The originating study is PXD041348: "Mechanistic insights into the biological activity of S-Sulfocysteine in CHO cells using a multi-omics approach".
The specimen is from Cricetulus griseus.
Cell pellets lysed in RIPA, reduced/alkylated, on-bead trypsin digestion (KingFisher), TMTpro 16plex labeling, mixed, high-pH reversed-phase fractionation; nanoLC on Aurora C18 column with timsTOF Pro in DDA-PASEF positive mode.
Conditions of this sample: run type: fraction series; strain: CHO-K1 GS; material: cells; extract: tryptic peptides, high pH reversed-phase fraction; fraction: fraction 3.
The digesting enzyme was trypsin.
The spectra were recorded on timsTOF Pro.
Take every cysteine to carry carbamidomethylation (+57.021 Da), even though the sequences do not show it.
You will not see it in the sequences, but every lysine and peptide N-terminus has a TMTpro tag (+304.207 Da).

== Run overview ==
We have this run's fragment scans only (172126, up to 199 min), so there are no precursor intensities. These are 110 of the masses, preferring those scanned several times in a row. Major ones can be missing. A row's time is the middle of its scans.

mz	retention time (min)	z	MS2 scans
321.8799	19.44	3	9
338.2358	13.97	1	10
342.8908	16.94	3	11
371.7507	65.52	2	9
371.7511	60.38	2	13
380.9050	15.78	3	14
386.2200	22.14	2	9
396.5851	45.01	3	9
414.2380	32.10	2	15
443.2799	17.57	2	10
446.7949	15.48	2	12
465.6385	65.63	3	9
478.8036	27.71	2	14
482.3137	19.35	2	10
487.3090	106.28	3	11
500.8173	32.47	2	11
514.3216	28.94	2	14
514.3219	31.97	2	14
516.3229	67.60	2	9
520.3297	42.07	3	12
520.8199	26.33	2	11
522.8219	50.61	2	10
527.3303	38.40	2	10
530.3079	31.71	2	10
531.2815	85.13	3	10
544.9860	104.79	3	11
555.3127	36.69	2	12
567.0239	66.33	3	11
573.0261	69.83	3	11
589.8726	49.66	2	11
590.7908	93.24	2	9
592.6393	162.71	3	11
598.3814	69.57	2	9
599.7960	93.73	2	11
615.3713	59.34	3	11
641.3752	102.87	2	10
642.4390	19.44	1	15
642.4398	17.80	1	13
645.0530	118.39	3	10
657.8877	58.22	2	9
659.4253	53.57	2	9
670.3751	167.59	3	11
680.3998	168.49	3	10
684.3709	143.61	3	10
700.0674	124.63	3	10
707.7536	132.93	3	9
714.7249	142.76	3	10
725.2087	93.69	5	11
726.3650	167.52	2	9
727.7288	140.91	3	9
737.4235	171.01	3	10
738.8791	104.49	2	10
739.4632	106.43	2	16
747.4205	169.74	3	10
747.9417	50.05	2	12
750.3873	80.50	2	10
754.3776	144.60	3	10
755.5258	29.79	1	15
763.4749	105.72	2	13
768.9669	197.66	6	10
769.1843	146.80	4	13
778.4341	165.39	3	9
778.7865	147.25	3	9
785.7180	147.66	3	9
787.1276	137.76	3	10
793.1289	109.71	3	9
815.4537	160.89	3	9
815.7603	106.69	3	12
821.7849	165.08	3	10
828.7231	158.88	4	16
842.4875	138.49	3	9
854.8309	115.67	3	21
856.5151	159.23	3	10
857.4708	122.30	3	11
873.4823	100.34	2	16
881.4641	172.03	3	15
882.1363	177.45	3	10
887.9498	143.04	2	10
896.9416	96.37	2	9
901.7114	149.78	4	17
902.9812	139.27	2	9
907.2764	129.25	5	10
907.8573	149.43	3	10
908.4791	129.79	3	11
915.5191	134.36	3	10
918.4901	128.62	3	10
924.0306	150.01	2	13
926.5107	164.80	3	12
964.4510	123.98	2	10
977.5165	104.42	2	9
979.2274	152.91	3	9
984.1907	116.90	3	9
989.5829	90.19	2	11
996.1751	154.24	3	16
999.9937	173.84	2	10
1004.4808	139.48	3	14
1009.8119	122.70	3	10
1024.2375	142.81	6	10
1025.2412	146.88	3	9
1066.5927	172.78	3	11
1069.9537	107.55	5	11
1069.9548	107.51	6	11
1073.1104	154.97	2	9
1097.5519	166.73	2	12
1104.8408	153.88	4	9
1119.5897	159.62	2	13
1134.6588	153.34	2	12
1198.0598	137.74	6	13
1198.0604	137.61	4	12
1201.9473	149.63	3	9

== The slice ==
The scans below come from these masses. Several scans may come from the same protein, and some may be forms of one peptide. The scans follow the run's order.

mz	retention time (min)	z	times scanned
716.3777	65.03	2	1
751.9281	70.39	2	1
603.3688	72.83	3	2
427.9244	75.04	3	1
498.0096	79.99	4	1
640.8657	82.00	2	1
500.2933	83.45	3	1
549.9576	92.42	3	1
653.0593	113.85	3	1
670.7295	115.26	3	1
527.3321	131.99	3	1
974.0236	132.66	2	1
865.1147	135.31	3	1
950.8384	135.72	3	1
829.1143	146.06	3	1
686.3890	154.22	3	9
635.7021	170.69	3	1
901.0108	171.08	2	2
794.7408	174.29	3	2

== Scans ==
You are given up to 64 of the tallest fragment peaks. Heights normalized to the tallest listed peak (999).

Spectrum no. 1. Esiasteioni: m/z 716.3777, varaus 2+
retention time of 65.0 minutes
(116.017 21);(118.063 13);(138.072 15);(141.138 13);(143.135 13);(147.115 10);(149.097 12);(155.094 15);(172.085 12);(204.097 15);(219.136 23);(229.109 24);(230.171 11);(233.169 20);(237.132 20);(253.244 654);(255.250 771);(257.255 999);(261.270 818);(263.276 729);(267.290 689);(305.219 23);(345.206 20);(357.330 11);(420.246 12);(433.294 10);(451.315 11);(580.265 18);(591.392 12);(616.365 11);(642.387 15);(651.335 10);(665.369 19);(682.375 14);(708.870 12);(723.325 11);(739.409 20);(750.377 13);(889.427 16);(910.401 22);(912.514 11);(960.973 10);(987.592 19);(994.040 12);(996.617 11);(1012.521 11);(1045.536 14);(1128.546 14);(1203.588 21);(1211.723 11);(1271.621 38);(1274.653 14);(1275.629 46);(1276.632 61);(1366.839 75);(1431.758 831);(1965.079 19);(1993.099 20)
Fragment ions: 420.246 b1, 451.315 y1, 580.265 b2, 665.369 a3, 682.375 y3, 739.409 y4, 750.377 b4, 910.401 b5, 1012.521 y6, 1431.758 p
Best hit: DCLGCAK (strong, 90%)
From: Probable ATP-dependent RNA helicase DDX49 (Ddx49, G3H484)

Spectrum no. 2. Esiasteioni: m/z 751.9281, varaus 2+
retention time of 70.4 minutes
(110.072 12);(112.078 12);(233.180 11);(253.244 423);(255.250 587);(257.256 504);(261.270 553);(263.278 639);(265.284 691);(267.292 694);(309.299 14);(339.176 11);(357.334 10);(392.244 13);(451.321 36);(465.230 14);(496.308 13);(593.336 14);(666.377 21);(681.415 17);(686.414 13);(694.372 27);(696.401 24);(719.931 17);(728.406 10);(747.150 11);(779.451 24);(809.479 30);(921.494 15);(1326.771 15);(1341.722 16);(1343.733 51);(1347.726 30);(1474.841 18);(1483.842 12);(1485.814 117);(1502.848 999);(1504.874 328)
Fragment ions: 392.244 b1, 451.321 y1, 666.377 a4, 694.372 b4, 696.401 y3, 809.479 y4, 921.494 b6, 1502.848 p
Best hit: SSNTLNMK (moderate, 80%)
From: Probable ATP-dependent RNA helicase DDX49 (Ddx49, G3H484), if the peptide is right

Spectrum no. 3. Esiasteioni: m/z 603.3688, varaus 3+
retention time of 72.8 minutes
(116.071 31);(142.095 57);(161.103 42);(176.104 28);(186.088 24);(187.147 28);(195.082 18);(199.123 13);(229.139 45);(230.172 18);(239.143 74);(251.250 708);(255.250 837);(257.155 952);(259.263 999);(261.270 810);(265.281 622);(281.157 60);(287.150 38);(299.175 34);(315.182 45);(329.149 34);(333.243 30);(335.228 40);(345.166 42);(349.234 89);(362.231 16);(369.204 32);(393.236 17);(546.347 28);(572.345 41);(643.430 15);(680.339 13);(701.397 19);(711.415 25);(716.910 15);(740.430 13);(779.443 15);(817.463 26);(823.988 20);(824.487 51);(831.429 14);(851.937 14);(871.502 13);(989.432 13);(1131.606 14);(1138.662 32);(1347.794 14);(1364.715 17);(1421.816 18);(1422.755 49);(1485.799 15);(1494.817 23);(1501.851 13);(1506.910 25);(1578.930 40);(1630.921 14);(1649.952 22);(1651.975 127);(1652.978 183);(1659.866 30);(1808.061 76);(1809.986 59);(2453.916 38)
Fragment ions: 257.155 y2-17, 546.347 b2, 572.345 y5, 701.397 y6, 711.415 b7(2+), 1347.794 b6-17, 1421.816 b7
Best hit: QLKEEQGLVR (strong, 90%)
From: rRNA-processing protein UTP23 homolog (Utp23, A0A9J7GKY6)

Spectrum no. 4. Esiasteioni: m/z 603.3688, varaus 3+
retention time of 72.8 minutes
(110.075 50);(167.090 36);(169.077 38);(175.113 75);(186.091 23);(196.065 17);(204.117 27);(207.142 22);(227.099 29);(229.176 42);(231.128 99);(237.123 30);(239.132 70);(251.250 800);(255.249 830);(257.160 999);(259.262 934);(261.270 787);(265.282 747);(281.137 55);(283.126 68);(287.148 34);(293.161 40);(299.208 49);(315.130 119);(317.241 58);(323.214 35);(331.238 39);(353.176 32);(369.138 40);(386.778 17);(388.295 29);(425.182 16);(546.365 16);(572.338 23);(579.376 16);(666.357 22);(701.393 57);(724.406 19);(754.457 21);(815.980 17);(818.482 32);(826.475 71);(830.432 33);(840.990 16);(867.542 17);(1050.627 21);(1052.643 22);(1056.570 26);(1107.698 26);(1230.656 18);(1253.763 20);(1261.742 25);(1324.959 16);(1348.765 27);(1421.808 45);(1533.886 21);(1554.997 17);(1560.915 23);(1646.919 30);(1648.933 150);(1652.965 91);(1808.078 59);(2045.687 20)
Fragment ions: 257.160 y2-17, 701.393 y6, 830.432 y7, 1107.698 b4, 1421.808 b7, 1808.078 p
Best hit: QLKEEQGLVR (strong, 90%)
From: rRNA-processing protein UTP23 homolog (Utp23, A0A9J7GKY6)

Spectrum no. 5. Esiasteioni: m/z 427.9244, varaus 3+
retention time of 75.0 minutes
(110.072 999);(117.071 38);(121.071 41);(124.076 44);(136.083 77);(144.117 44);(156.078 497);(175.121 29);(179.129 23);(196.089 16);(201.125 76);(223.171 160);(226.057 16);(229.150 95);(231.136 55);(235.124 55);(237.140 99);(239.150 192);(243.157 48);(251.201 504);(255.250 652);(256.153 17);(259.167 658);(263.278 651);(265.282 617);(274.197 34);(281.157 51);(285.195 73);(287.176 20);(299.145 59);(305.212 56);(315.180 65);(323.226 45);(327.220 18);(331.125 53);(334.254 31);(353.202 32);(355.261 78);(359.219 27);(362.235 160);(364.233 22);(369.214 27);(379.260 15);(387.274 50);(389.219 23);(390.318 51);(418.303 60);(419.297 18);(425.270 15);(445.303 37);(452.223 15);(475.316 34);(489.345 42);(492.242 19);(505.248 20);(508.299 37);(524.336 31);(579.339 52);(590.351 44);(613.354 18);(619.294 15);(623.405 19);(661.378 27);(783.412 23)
Fragment ions: 110.072 imm. H, 156.078 y1, 362.235 b1, 475.316 b2, 508.299 y4, 579.339 y5, 590.351 b3
Best hit: GIDLAVRPH (weak, 55%)
From: Zinc phosphodiesterase ELAC protein 2 (Elac2, A0A9J7GFK2), if the peptide is right

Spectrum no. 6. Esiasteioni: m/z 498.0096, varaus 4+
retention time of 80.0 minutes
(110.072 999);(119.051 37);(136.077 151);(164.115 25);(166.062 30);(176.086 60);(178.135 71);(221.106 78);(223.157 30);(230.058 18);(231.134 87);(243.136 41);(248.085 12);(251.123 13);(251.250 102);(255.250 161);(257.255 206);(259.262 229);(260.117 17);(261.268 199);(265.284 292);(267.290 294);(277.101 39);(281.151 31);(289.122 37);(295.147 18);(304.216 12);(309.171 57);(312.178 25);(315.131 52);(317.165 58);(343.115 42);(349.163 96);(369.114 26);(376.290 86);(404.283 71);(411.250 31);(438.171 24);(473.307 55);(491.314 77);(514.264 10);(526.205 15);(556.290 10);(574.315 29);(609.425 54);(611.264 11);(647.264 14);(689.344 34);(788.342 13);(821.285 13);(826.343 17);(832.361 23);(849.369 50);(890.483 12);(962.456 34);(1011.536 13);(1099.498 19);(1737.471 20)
Fragment ions: 110.072 imm. H, 136.077 imm. Y, 295.147 y2-17, 312.178 y2, 376.290 a1, 404.283 b1, 411.250 y3, 438.171 internal-DGQH, 473.307 b2-18, 491.314 b2, 526.205 internal-HLCD, 574.315 y4, 689.344 y5, 849.369 y6, 890.483 b6, 962.456 y7, 1099.498 y8
Best hit: VSVDGQHLCDYVHR (strong, 90%)
From: Galectin (Lgals9, A0A9J7GD15)

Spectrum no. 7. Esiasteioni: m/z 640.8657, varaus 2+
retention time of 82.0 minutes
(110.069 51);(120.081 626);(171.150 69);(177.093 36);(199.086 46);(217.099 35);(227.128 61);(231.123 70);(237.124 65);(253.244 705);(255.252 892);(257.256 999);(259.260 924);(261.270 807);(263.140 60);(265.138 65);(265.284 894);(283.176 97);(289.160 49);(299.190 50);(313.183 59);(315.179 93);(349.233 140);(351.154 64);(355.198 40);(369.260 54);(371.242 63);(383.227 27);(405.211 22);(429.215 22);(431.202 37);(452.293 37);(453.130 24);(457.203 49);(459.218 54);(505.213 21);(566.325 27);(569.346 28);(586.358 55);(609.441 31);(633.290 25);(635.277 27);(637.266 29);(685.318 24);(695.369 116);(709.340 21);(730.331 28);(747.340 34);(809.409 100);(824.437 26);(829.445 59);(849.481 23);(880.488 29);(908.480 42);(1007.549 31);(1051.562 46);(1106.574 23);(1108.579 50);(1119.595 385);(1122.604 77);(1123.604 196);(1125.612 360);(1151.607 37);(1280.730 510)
Fragment ions: 120.081 imm. F, 566.325 b2, 569.346 y5-17, 586.358 y5, 695.369 b3, 809.409 b4, 829.445 y7, 880.488 a5, 908.480 b5, 1007.549 b6, 1280.730 p
Best hit: FNENVVVR (strong, 90%)
From: Galectin (Lgals9, A0A9J7GD15)

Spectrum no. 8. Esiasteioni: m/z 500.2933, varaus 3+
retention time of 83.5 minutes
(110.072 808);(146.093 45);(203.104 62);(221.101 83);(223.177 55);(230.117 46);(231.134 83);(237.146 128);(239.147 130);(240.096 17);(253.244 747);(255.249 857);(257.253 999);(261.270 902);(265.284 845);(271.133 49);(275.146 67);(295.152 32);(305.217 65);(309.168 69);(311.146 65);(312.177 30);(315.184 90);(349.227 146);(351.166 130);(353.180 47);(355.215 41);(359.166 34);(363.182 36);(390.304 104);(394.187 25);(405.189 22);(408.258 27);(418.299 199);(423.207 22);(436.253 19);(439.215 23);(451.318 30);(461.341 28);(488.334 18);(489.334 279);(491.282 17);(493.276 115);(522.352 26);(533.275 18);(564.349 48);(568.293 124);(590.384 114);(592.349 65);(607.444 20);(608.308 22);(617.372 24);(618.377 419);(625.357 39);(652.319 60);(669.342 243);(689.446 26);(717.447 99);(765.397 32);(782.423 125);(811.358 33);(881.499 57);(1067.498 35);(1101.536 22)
Fragment ions: 110.072 imm. H, 295.152 y2-17, 312.177 y2, 390.304 a1, 418.299 b1, 423.207 y3-17, 461.341 a2, 489.334 b2, 568.293 y4, 590.384 a3, 618.377 b3, 652.319 y5-17, 669.342 y5, 689.446 a4, 717.447 b4, 765.397 y6-17, 782.423 y6, 881.499 y7
Best hit: LAEVLTQQHR (very strong, 99%)
From: Nucleolar protein 6 (Nol6, A0A8C2MS37)

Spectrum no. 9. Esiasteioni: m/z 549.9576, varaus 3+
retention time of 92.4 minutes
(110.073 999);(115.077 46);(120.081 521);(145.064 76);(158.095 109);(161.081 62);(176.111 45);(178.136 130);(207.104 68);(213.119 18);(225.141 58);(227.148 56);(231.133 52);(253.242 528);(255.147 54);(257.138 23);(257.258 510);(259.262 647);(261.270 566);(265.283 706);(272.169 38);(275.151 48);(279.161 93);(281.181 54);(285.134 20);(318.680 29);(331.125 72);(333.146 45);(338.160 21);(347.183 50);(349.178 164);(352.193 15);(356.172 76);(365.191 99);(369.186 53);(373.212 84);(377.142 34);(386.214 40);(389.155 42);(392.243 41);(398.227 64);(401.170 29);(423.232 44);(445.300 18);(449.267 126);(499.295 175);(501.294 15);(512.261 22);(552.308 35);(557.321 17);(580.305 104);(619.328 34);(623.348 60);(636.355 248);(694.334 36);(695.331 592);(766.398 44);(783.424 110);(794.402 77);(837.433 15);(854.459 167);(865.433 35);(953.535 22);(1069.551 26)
Fragment ions: 110.073 imm. H, 120.081 imm. F, 158.095 y1-17, 255.147 y2-17, 257.138 internal-FH-28, 272.169 y2, 285.134 internal-FH, 318.680 y5(2+), 356.172 internal-AFH, 365.191 internal-HLN, 369.186 y3-17, 386.214 y3, 392.243 b1, 449.267 b2, 499.295 y4, 512.261 internal-FHLN, 552.308 a3, 580.305 b3, 619.328 y5-17, 636.355 y5, 695.331 b4, 766.398 y6-17, 783.424 y6, 794.402 b5, 837.433 y7-17, 854.459 y7, 865.433 b6, 953.535 y8
Best hit: SGMDVAFHLNPR (very strong, 99%)
From: Galectin (Lgals9, A0A9J7GD15)

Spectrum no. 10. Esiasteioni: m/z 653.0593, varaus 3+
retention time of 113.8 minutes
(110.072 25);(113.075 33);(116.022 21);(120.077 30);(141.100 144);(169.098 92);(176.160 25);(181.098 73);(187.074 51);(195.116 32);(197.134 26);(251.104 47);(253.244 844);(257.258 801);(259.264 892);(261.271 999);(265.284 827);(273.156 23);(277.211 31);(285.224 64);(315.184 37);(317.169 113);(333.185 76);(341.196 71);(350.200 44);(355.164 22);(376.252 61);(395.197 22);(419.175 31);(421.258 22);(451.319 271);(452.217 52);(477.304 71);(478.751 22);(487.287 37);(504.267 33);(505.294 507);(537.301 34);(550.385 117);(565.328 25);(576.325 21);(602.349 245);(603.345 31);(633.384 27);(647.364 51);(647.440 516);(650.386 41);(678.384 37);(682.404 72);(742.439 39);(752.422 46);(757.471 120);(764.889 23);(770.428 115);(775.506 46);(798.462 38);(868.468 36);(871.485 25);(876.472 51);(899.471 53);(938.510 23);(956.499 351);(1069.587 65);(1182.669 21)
Fragment ions: 376.252 b1, 451.319 y1, 452.217 internal-PPAEG, 477.304 a2, 487.287 b2-18, 505.294 b2, 550.385 y2, 602.349 b3, 647.440 y3, 742.439 a5, 752.422 b5-18, 770.428 b5, 775.506 y4, 871.485 a6, 899.471 b6, 956.499 b7, 1069.587 b8, 1182.669 b9
Best hit: AEPPAEGLLQPVK (very strong, 99%)
From: Nucleolar protein 6 (Nol6, A0A8C2MS37)

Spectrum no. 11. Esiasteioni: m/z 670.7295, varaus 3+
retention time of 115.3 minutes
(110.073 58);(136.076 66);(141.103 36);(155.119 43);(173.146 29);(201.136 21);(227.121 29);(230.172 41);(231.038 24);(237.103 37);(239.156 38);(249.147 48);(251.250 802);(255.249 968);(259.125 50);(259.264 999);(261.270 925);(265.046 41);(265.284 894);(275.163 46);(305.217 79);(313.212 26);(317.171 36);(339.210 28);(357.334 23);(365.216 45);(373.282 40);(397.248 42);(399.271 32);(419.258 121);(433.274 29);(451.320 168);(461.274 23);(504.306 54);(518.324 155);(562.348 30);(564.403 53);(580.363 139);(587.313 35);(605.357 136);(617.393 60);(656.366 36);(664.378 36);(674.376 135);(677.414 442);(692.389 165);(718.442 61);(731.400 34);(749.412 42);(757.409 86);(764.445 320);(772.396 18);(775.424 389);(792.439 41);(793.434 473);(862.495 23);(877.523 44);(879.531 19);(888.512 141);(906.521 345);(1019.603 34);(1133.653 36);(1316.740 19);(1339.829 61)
Fragment ions: 339.210 y3(2+), 419.258 b1, 451.320 y1, 518.324 b2, 562.348 y2-18, 580.363 y2, 605.357 b3, 674.376 b4-18, 677.414 y3, 692.389 b4, 764.445 y4, 775.424 b5-18, 793.434 b5, 877.523 y5, 888.512 b6-18, 906.521 b6, 1019.603 b7, 1133.653 b8, 1316.740 b10-17
Best hit: NVSSTLINISPEK (very strong, 99%)
From: Zinc phosphodiesterase ELAC protein 2 (Elac2, A0A9J7GFK2)

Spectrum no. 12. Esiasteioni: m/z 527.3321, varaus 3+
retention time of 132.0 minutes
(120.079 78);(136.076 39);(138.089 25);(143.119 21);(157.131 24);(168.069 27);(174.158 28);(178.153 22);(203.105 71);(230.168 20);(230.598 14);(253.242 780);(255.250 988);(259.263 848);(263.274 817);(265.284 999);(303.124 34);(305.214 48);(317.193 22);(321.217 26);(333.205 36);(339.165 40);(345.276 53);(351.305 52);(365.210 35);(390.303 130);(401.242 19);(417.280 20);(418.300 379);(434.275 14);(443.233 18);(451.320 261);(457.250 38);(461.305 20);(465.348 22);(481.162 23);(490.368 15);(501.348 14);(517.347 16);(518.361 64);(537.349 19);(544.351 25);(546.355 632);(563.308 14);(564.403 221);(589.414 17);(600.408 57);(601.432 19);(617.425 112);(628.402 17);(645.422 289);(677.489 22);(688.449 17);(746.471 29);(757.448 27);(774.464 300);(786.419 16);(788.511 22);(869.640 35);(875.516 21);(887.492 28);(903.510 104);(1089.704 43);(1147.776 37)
Fragment ions: 305.214 whole tag, 390.303 a1, 418.300 b1, 451.320 y1, 518.361 a2, 546.355 b2, 564.403 y2, 617.425 a3, 628.402 b3-17, 645.422 b3, 677.489 y3, 746.471 a4, 757.448 b4-17, 774.464 b4, 788.511 y4-18, 875.516 a5, 903.510 b5
Best hit: LQVEELLK (weak, 50%); or LQVEEILK (weak, 50%)
The I/L forms fit the peaks equally well.
From: Nucleolar protein 6 (Nol6, A0A8C2MS37)

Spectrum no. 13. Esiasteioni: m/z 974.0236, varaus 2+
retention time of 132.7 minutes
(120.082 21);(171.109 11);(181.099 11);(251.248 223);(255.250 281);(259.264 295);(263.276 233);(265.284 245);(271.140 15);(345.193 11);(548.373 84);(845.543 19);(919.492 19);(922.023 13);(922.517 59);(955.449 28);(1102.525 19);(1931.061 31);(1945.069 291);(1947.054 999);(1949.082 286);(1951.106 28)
Fragment ions: 120.082 imm. F, 548.373 y2, 845.543 y5, 955.449 b5, 1102.525 b6, 1947.054 p
Best hit: VCFEDFPTVPK (strong, 90%)
From: Zinc phosphodiesterase ELAC protein 2 (Elac2, A0A9J7GFK2)

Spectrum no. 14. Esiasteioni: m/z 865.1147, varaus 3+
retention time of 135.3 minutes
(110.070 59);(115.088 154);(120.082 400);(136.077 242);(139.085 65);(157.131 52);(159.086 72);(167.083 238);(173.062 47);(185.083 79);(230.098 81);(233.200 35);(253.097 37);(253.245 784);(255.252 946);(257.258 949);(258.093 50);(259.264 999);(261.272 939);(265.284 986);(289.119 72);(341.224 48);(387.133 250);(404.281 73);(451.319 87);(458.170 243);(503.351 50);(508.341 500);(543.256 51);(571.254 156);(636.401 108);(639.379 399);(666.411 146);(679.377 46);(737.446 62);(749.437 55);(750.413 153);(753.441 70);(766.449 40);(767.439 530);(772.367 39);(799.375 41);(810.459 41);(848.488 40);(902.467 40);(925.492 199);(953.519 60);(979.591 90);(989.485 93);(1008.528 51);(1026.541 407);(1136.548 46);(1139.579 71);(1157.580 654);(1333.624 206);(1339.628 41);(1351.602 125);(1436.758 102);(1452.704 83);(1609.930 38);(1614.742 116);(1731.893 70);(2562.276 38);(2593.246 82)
Fragment ions: 136.077 imm. Y, 387.133 internal-PCE, 404.281 b1, 451.319 y1, 458.170 internal-PCEA, 503.351 b2, 508.341 y2, 571.254 internal-PCEAL, 639.379 y3, 666.411 b3, 750.413 y4-17, 753.441 b4, 767.439 y4, 810.459 b5, 925.492 b6, 979.591 y6, 1008.528 b7-18, 1026.541 b7, 1139.579 b8-18, 1157.580 b8, 1436.758 y10, 1614.742 b12
Best hit: VVYSGDTMPCEALVQMGK (very strong, 99%)
From: Zinc phosphodiesterase ELAC protein 2 (Elac2, A0A9J7GFK2)

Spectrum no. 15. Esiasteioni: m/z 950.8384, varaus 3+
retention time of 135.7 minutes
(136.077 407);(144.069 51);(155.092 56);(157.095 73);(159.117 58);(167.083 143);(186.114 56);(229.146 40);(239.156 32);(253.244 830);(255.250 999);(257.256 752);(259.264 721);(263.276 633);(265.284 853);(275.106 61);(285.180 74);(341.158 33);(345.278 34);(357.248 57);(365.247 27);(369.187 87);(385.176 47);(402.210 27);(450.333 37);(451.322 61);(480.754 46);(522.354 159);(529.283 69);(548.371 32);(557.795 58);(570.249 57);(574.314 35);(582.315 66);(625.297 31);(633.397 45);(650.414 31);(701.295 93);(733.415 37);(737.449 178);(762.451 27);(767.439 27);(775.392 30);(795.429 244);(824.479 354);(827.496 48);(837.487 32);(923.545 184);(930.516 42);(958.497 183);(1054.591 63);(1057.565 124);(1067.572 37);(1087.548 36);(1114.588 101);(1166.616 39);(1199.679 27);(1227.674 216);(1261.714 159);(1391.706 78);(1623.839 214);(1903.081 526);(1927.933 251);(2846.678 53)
Fragment ions: 136.077 imm. Y, 451.322 y1, 522.354 y2, 570.249 internal-PSEAAN, 582.315 b2, 633.397 y3-17, 650.414 y3, 737.449 y4, 767.439 a5, 795.429 b5, 824.479 y5, 923.545 y6, 958.497 b6, 1054.591 y7, 1057.565 b7, 1114.588 b8, 1199.679 a9, 1227.674 b9, 1623.839 y13, 1927.933 b16
Best hit: NYGGVYVGLPSEAANMVSSQAK (very strong, 99%)
From: Overexpressed in colon carcinoma 1 protein isoform X2 (C1H12orf75, A0A9J7F5B5)

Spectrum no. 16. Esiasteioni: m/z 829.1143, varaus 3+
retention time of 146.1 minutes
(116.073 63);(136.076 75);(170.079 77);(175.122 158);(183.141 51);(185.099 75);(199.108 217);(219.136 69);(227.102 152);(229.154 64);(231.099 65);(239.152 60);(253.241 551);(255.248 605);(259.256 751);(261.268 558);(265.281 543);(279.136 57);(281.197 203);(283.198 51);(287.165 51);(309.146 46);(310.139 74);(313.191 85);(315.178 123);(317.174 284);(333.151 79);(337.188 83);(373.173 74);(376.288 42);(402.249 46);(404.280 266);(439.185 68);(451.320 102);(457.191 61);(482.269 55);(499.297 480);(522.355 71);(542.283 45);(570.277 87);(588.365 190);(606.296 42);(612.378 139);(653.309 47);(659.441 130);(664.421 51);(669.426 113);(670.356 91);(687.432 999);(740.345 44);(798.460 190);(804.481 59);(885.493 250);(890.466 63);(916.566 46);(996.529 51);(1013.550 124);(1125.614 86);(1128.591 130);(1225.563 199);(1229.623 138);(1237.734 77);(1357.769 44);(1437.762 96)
Fragment ions: 175.122 y1, 376.288 a1, 402.249 y4, 404.280 b1, 457.191 internal-PETE, 482.269 y5-17, 499.297 y5, 570.277 internal-PETEL, 588.365 b3, 612.378 y6, 659.441 a4, 669.426 b4-18, 687.432 b4, 798.460 y7, 885.493 y8, 996.529 y9-17, 1013.550 y9, 1125.614 b8-18, 1128.591 y10, 1229.623 y11, 1357.769 b10
Best hit: VPSVPETELTDQSWLPAGVR (very strong, 99%)
From: Nucleolar protein 6 (Nol6, A0A8C2MS37)

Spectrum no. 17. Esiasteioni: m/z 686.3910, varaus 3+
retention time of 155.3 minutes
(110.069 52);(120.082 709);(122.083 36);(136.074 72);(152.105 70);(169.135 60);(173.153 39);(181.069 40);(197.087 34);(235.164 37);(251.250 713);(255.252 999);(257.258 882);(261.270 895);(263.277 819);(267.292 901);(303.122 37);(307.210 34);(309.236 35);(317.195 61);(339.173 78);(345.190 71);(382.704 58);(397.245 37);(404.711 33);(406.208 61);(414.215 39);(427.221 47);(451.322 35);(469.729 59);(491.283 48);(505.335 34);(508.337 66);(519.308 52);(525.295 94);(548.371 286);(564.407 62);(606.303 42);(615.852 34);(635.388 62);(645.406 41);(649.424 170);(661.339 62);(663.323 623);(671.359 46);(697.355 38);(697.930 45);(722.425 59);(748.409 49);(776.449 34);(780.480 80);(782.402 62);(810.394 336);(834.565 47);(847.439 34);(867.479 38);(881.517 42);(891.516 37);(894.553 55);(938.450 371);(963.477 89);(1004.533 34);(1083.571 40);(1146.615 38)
Fragment ions: 120.082 imm. F, 451.322 y1, 491.283 b2, 548.371 y2, 606.303 b3, 649.424 y3, 663.323 b4, 697.930 y9(2+), 782.402 a5, 810.394 b5, 938.450 b6, 1146.615 b8-18
Best hit: ADDGFQLLLMTPK (very strong, 99%)
From: Nucleolar protein 6 (Nol6, A0A8C2MS37)

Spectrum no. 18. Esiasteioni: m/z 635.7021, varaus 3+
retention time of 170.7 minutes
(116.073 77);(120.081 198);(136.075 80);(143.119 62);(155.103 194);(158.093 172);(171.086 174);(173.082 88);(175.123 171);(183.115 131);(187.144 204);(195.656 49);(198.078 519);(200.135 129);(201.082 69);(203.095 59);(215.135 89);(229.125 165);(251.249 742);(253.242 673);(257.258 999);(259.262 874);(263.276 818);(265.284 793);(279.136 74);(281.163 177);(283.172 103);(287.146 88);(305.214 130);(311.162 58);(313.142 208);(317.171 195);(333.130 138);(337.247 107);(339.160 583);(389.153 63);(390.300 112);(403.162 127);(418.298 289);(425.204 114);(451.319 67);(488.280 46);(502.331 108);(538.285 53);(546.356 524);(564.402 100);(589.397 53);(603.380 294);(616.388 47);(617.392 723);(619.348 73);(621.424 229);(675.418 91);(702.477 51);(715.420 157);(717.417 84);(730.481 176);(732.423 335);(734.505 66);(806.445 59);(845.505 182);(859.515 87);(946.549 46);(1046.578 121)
Fragment ions: 158.093 y1-17, 305.214 whole tag, 390.300 a1, 418.298 b1, 502.331 y4, 546.356 b2, 589.397 a3, 603.380 y5, 617.392 b3, 702.477 a4, 730.481 b4, 732.423 y6, 845.505 y7, 859.515 b5, 946.549 b6, 1046.578 y9
Best hit: IQALESNLETLLTR (very strong, 99%)
From: TBC1 domain family member 4 (A0A8C2LH03)

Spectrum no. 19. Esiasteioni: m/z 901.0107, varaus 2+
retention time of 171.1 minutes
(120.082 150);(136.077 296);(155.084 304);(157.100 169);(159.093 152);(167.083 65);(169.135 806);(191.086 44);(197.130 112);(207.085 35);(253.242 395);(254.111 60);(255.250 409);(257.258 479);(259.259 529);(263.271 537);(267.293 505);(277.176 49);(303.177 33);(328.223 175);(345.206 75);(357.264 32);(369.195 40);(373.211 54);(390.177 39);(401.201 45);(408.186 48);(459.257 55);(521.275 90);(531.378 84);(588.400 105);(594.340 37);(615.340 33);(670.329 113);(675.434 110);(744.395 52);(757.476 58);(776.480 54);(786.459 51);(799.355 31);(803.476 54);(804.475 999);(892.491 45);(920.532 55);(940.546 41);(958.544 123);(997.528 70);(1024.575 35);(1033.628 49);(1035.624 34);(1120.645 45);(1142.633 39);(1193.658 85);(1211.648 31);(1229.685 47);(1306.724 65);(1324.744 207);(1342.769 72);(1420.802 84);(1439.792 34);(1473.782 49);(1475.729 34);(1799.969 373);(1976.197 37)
Fragment ions: 328.223 y3, 459.257 y4, 588.400 b3, 675.434 b4, 776.480 a5, 786.459 b5-18, 804.475 b5, 892.491 p-17(2+), 940.546 b7-18, 958.544 b7, 997.528 y10, 1142.633 b9, 1211.648 b10-18, 1229.685 b10, 1324.744 b11-18, 1342.769 b11, 1439.792 y14, 1473.782 b12
Best hit: GLLSEPGPSSLMPVL (very strong, 99%)
From: Nucleolar protein 6 (Nol6, A0A8C2MS37)

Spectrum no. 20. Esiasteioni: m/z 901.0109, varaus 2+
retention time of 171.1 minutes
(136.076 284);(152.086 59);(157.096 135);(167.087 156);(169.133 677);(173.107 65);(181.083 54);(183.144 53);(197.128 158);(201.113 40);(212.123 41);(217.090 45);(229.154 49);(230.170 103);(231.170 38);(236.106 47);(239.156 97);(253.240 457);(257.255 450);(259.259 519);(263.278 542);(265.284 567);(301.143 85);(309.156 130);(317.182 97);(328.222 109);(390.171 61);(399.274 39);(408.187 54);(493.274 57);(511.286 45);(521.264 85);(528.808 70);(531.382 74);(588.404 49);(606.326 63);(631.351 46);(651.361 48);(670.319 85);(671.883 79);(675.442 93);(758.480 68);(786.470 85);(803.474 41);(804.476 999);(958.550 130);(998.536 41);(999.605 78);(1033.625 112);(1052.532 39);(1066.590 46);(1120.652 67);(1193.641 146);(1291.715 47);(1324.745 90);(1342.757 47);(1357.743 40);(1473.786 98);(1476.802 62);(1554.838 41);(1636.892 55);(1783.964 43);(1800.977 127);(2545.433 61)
Same precursor as scan 19 and at about the same time. The peaks in common include scan 19's b3, b4, b5, b7, b11, b12 and y3.
Fragment ions: 231.170 y2, 328.222 y3, 588.404 b3, 675.442 b4, 786.470 b5-18, 804.476 b5, 958.550 b7, 1324.745 b11-18, 1342.757 b11, 1473.786 b12
Best hit: GLLSEPGPSSLMPVL (very strong, 99%)
From: Nucleolar protein 6 (Nol6, A0A8C2MS37)

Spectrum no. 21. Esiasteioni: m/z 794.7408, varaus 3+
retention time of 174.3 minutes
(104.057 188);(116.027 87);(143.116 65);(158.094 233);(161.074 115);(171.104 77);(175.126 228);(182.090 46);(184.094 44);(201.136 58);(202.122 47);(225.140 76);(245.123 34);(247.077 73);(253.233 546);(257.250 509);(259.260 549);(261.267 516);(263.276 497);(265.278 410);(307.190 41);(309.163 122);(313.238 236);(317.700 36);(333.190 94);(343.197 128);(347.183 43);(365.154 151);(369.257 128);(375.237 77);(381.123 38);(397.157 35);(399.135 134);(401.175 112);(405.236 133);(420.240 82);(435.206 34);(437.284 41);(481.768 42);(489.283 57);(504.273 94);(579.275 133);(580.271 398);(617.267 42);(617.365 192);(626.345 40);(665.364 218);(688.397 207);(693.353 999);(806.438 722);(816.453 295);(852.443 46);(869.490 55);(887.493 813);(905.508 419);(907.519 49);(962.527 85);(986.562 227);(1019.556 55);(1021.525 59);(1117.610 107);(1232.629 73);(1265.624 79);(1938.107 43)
Fragment ions: 158.094 y1-17, 245.123 y2-17, 375.237 y3, 420.240 b1, 504.273 y4, 580.271 b2, 617.365 y5, 665.364 a3, 688.397 y6, 693.353 b3, 806.438 b4, 816.453 y7, 869.490 y8-18, 887.493 y8, 905.508 b5, 962.527 b6, 986.562 y9, 1019.556 b7, 1117.610 y10, 1232.629 y11, 1265.624 b9
Best hit: DCIIVGGMDMVAQALELSR (very strong, 99%)
From: Probable ATP-dependent RNA helicase DDX49 (Ddx49, G3H484)

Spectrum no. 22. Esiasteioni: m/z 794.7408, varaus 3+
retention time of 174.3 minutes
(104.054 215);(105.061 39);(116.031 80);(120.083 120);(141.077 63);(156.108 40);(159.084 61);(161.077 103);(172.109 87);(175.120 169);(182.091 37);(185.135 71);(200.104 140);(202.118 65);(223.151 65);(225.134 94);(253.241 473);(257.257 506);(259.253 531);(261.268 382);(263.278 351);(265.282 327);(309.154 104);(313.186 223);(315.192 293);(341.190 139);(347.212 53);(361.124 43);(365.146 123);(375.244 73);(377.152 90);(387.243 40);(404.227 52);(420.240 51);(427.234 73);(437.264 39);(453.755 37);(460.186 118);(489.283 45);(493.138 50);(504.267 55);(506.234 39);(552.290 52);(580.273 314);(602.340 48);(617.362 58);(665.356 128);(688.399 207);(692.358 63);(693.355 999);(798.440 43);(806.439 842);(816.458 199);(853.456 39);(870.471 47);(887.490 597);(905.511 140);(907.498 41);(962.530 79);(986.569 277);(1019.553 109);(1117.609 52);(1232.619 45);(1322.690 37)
Same precursor as scan 21 and at about the same time. The peaks in common include scan 21's b7, y5, y6, y7, y8, y9, y10 and y11.
Fragment ions: 104.054 imm. M, 172.109 internal-AQ-28, 175.120 y1, 200.104 internal-AQ, 313.186 internal-QAL, 420.240 b1, 580.273 b2, 617.362 y5, 665.356 a3, 688.399 y6, 693.355 b3, 798.440 y7-18, 806.439 b4, 816.458 y7, 870.471 y8-17, 887.490 y8, 905.511 b5, 962.530 b6, 986.569 y9, 1019.553 b7, 1117.609 y10, 1232.619 y11
Best hit: DCIIVGGMDMVAQALELSR (very strong, 99%)
From: Probable ATP-dependent RNA helicase DDX49 (Ddx49, G3H484)

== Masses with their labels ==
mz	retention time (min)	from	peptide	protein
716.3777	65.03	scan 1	DCLGCAK	Ddx49
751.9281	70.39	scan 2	SSNTLNMK (uncertain)	Ddx49, if the peptide is right
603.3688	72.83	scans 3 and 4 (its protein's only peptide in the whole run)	QLKEEQGLVR	Utp23 (rests on one peptide)
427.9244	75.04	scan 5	GIDLAVRPH (uncertain)	Elac2, if the peptide is right
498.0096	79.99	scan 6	VSVDGQHLCDYVHR	Lgals9
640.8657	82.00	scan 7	FNENVVVR	Lgals9
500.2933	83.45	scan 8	LAEVLTQQHR	Nol6
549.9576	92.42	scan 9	SGMDVAFHLNPR	Lgals9
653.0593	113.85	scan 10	AEPPAEGLLQPVK	Nol6
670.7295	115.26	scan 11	NVSSTLINISPEK	Elac2
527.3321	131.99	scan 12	LQVEELLK (I or L uncertain)	Nol6
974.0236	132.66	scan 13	VCFEDFPTVPK	Elac2
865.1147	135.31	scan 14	VVYSGDTMPCEALVQMGK	Elac2
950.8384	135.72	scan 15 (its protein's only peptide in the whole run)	NYGGVYVGLPSEAANMVSSQAK	C1H12orf75 (rests on one peptide)
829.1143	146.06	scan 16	VPSVPETELTDQSWLPAGVR	Nol6
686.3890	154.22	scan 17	ADDGFQLLLMTPK	Nol6
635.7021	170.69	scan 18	IQALESNLETLLTR	TBC1 domain family member 4 (A0A8C2LH03)
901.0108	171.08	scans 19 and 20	GLLSEPGPSSLMPVL	Nol6
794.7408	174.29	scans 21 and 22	DCIIVGGMDMVAQALELSR	Ddx49

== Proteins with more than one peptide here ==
- Scans 1, 21 and 22: 2 peptides of Probable ATP-dependent RNA helicase DDX49 (Ddx49, G3H484). These scans cover residues 41-47 and 101-119 of its 480 residues. Scan 2 may belong here too.
- Scans 6, 7 and 9: 3 peptides of Galectin (Lgals9, A0A9J7GD15). These scans cover residues 257-276 and 316-329 of its 352 residues.
- Scans 8, 10, 12, 16, 17, 19 and 20: 6 peptides of Nucleolar protein 6 (Nol6, A0A8C2MS37). These scans cover residues 37-49, 81-88, 114-133, 447-459, 760-769 and 1031-1045 of its 1141 residues.
- Scans 11, 13 and 14: 3 peptides of Zinc phosphodiesterase ELAC protein 2 (Elac2, A0A9J7GFK2). These scans cover residues 501-513, 664-681 and 755-765 of its 854 residues. Scan 5 may belong here too.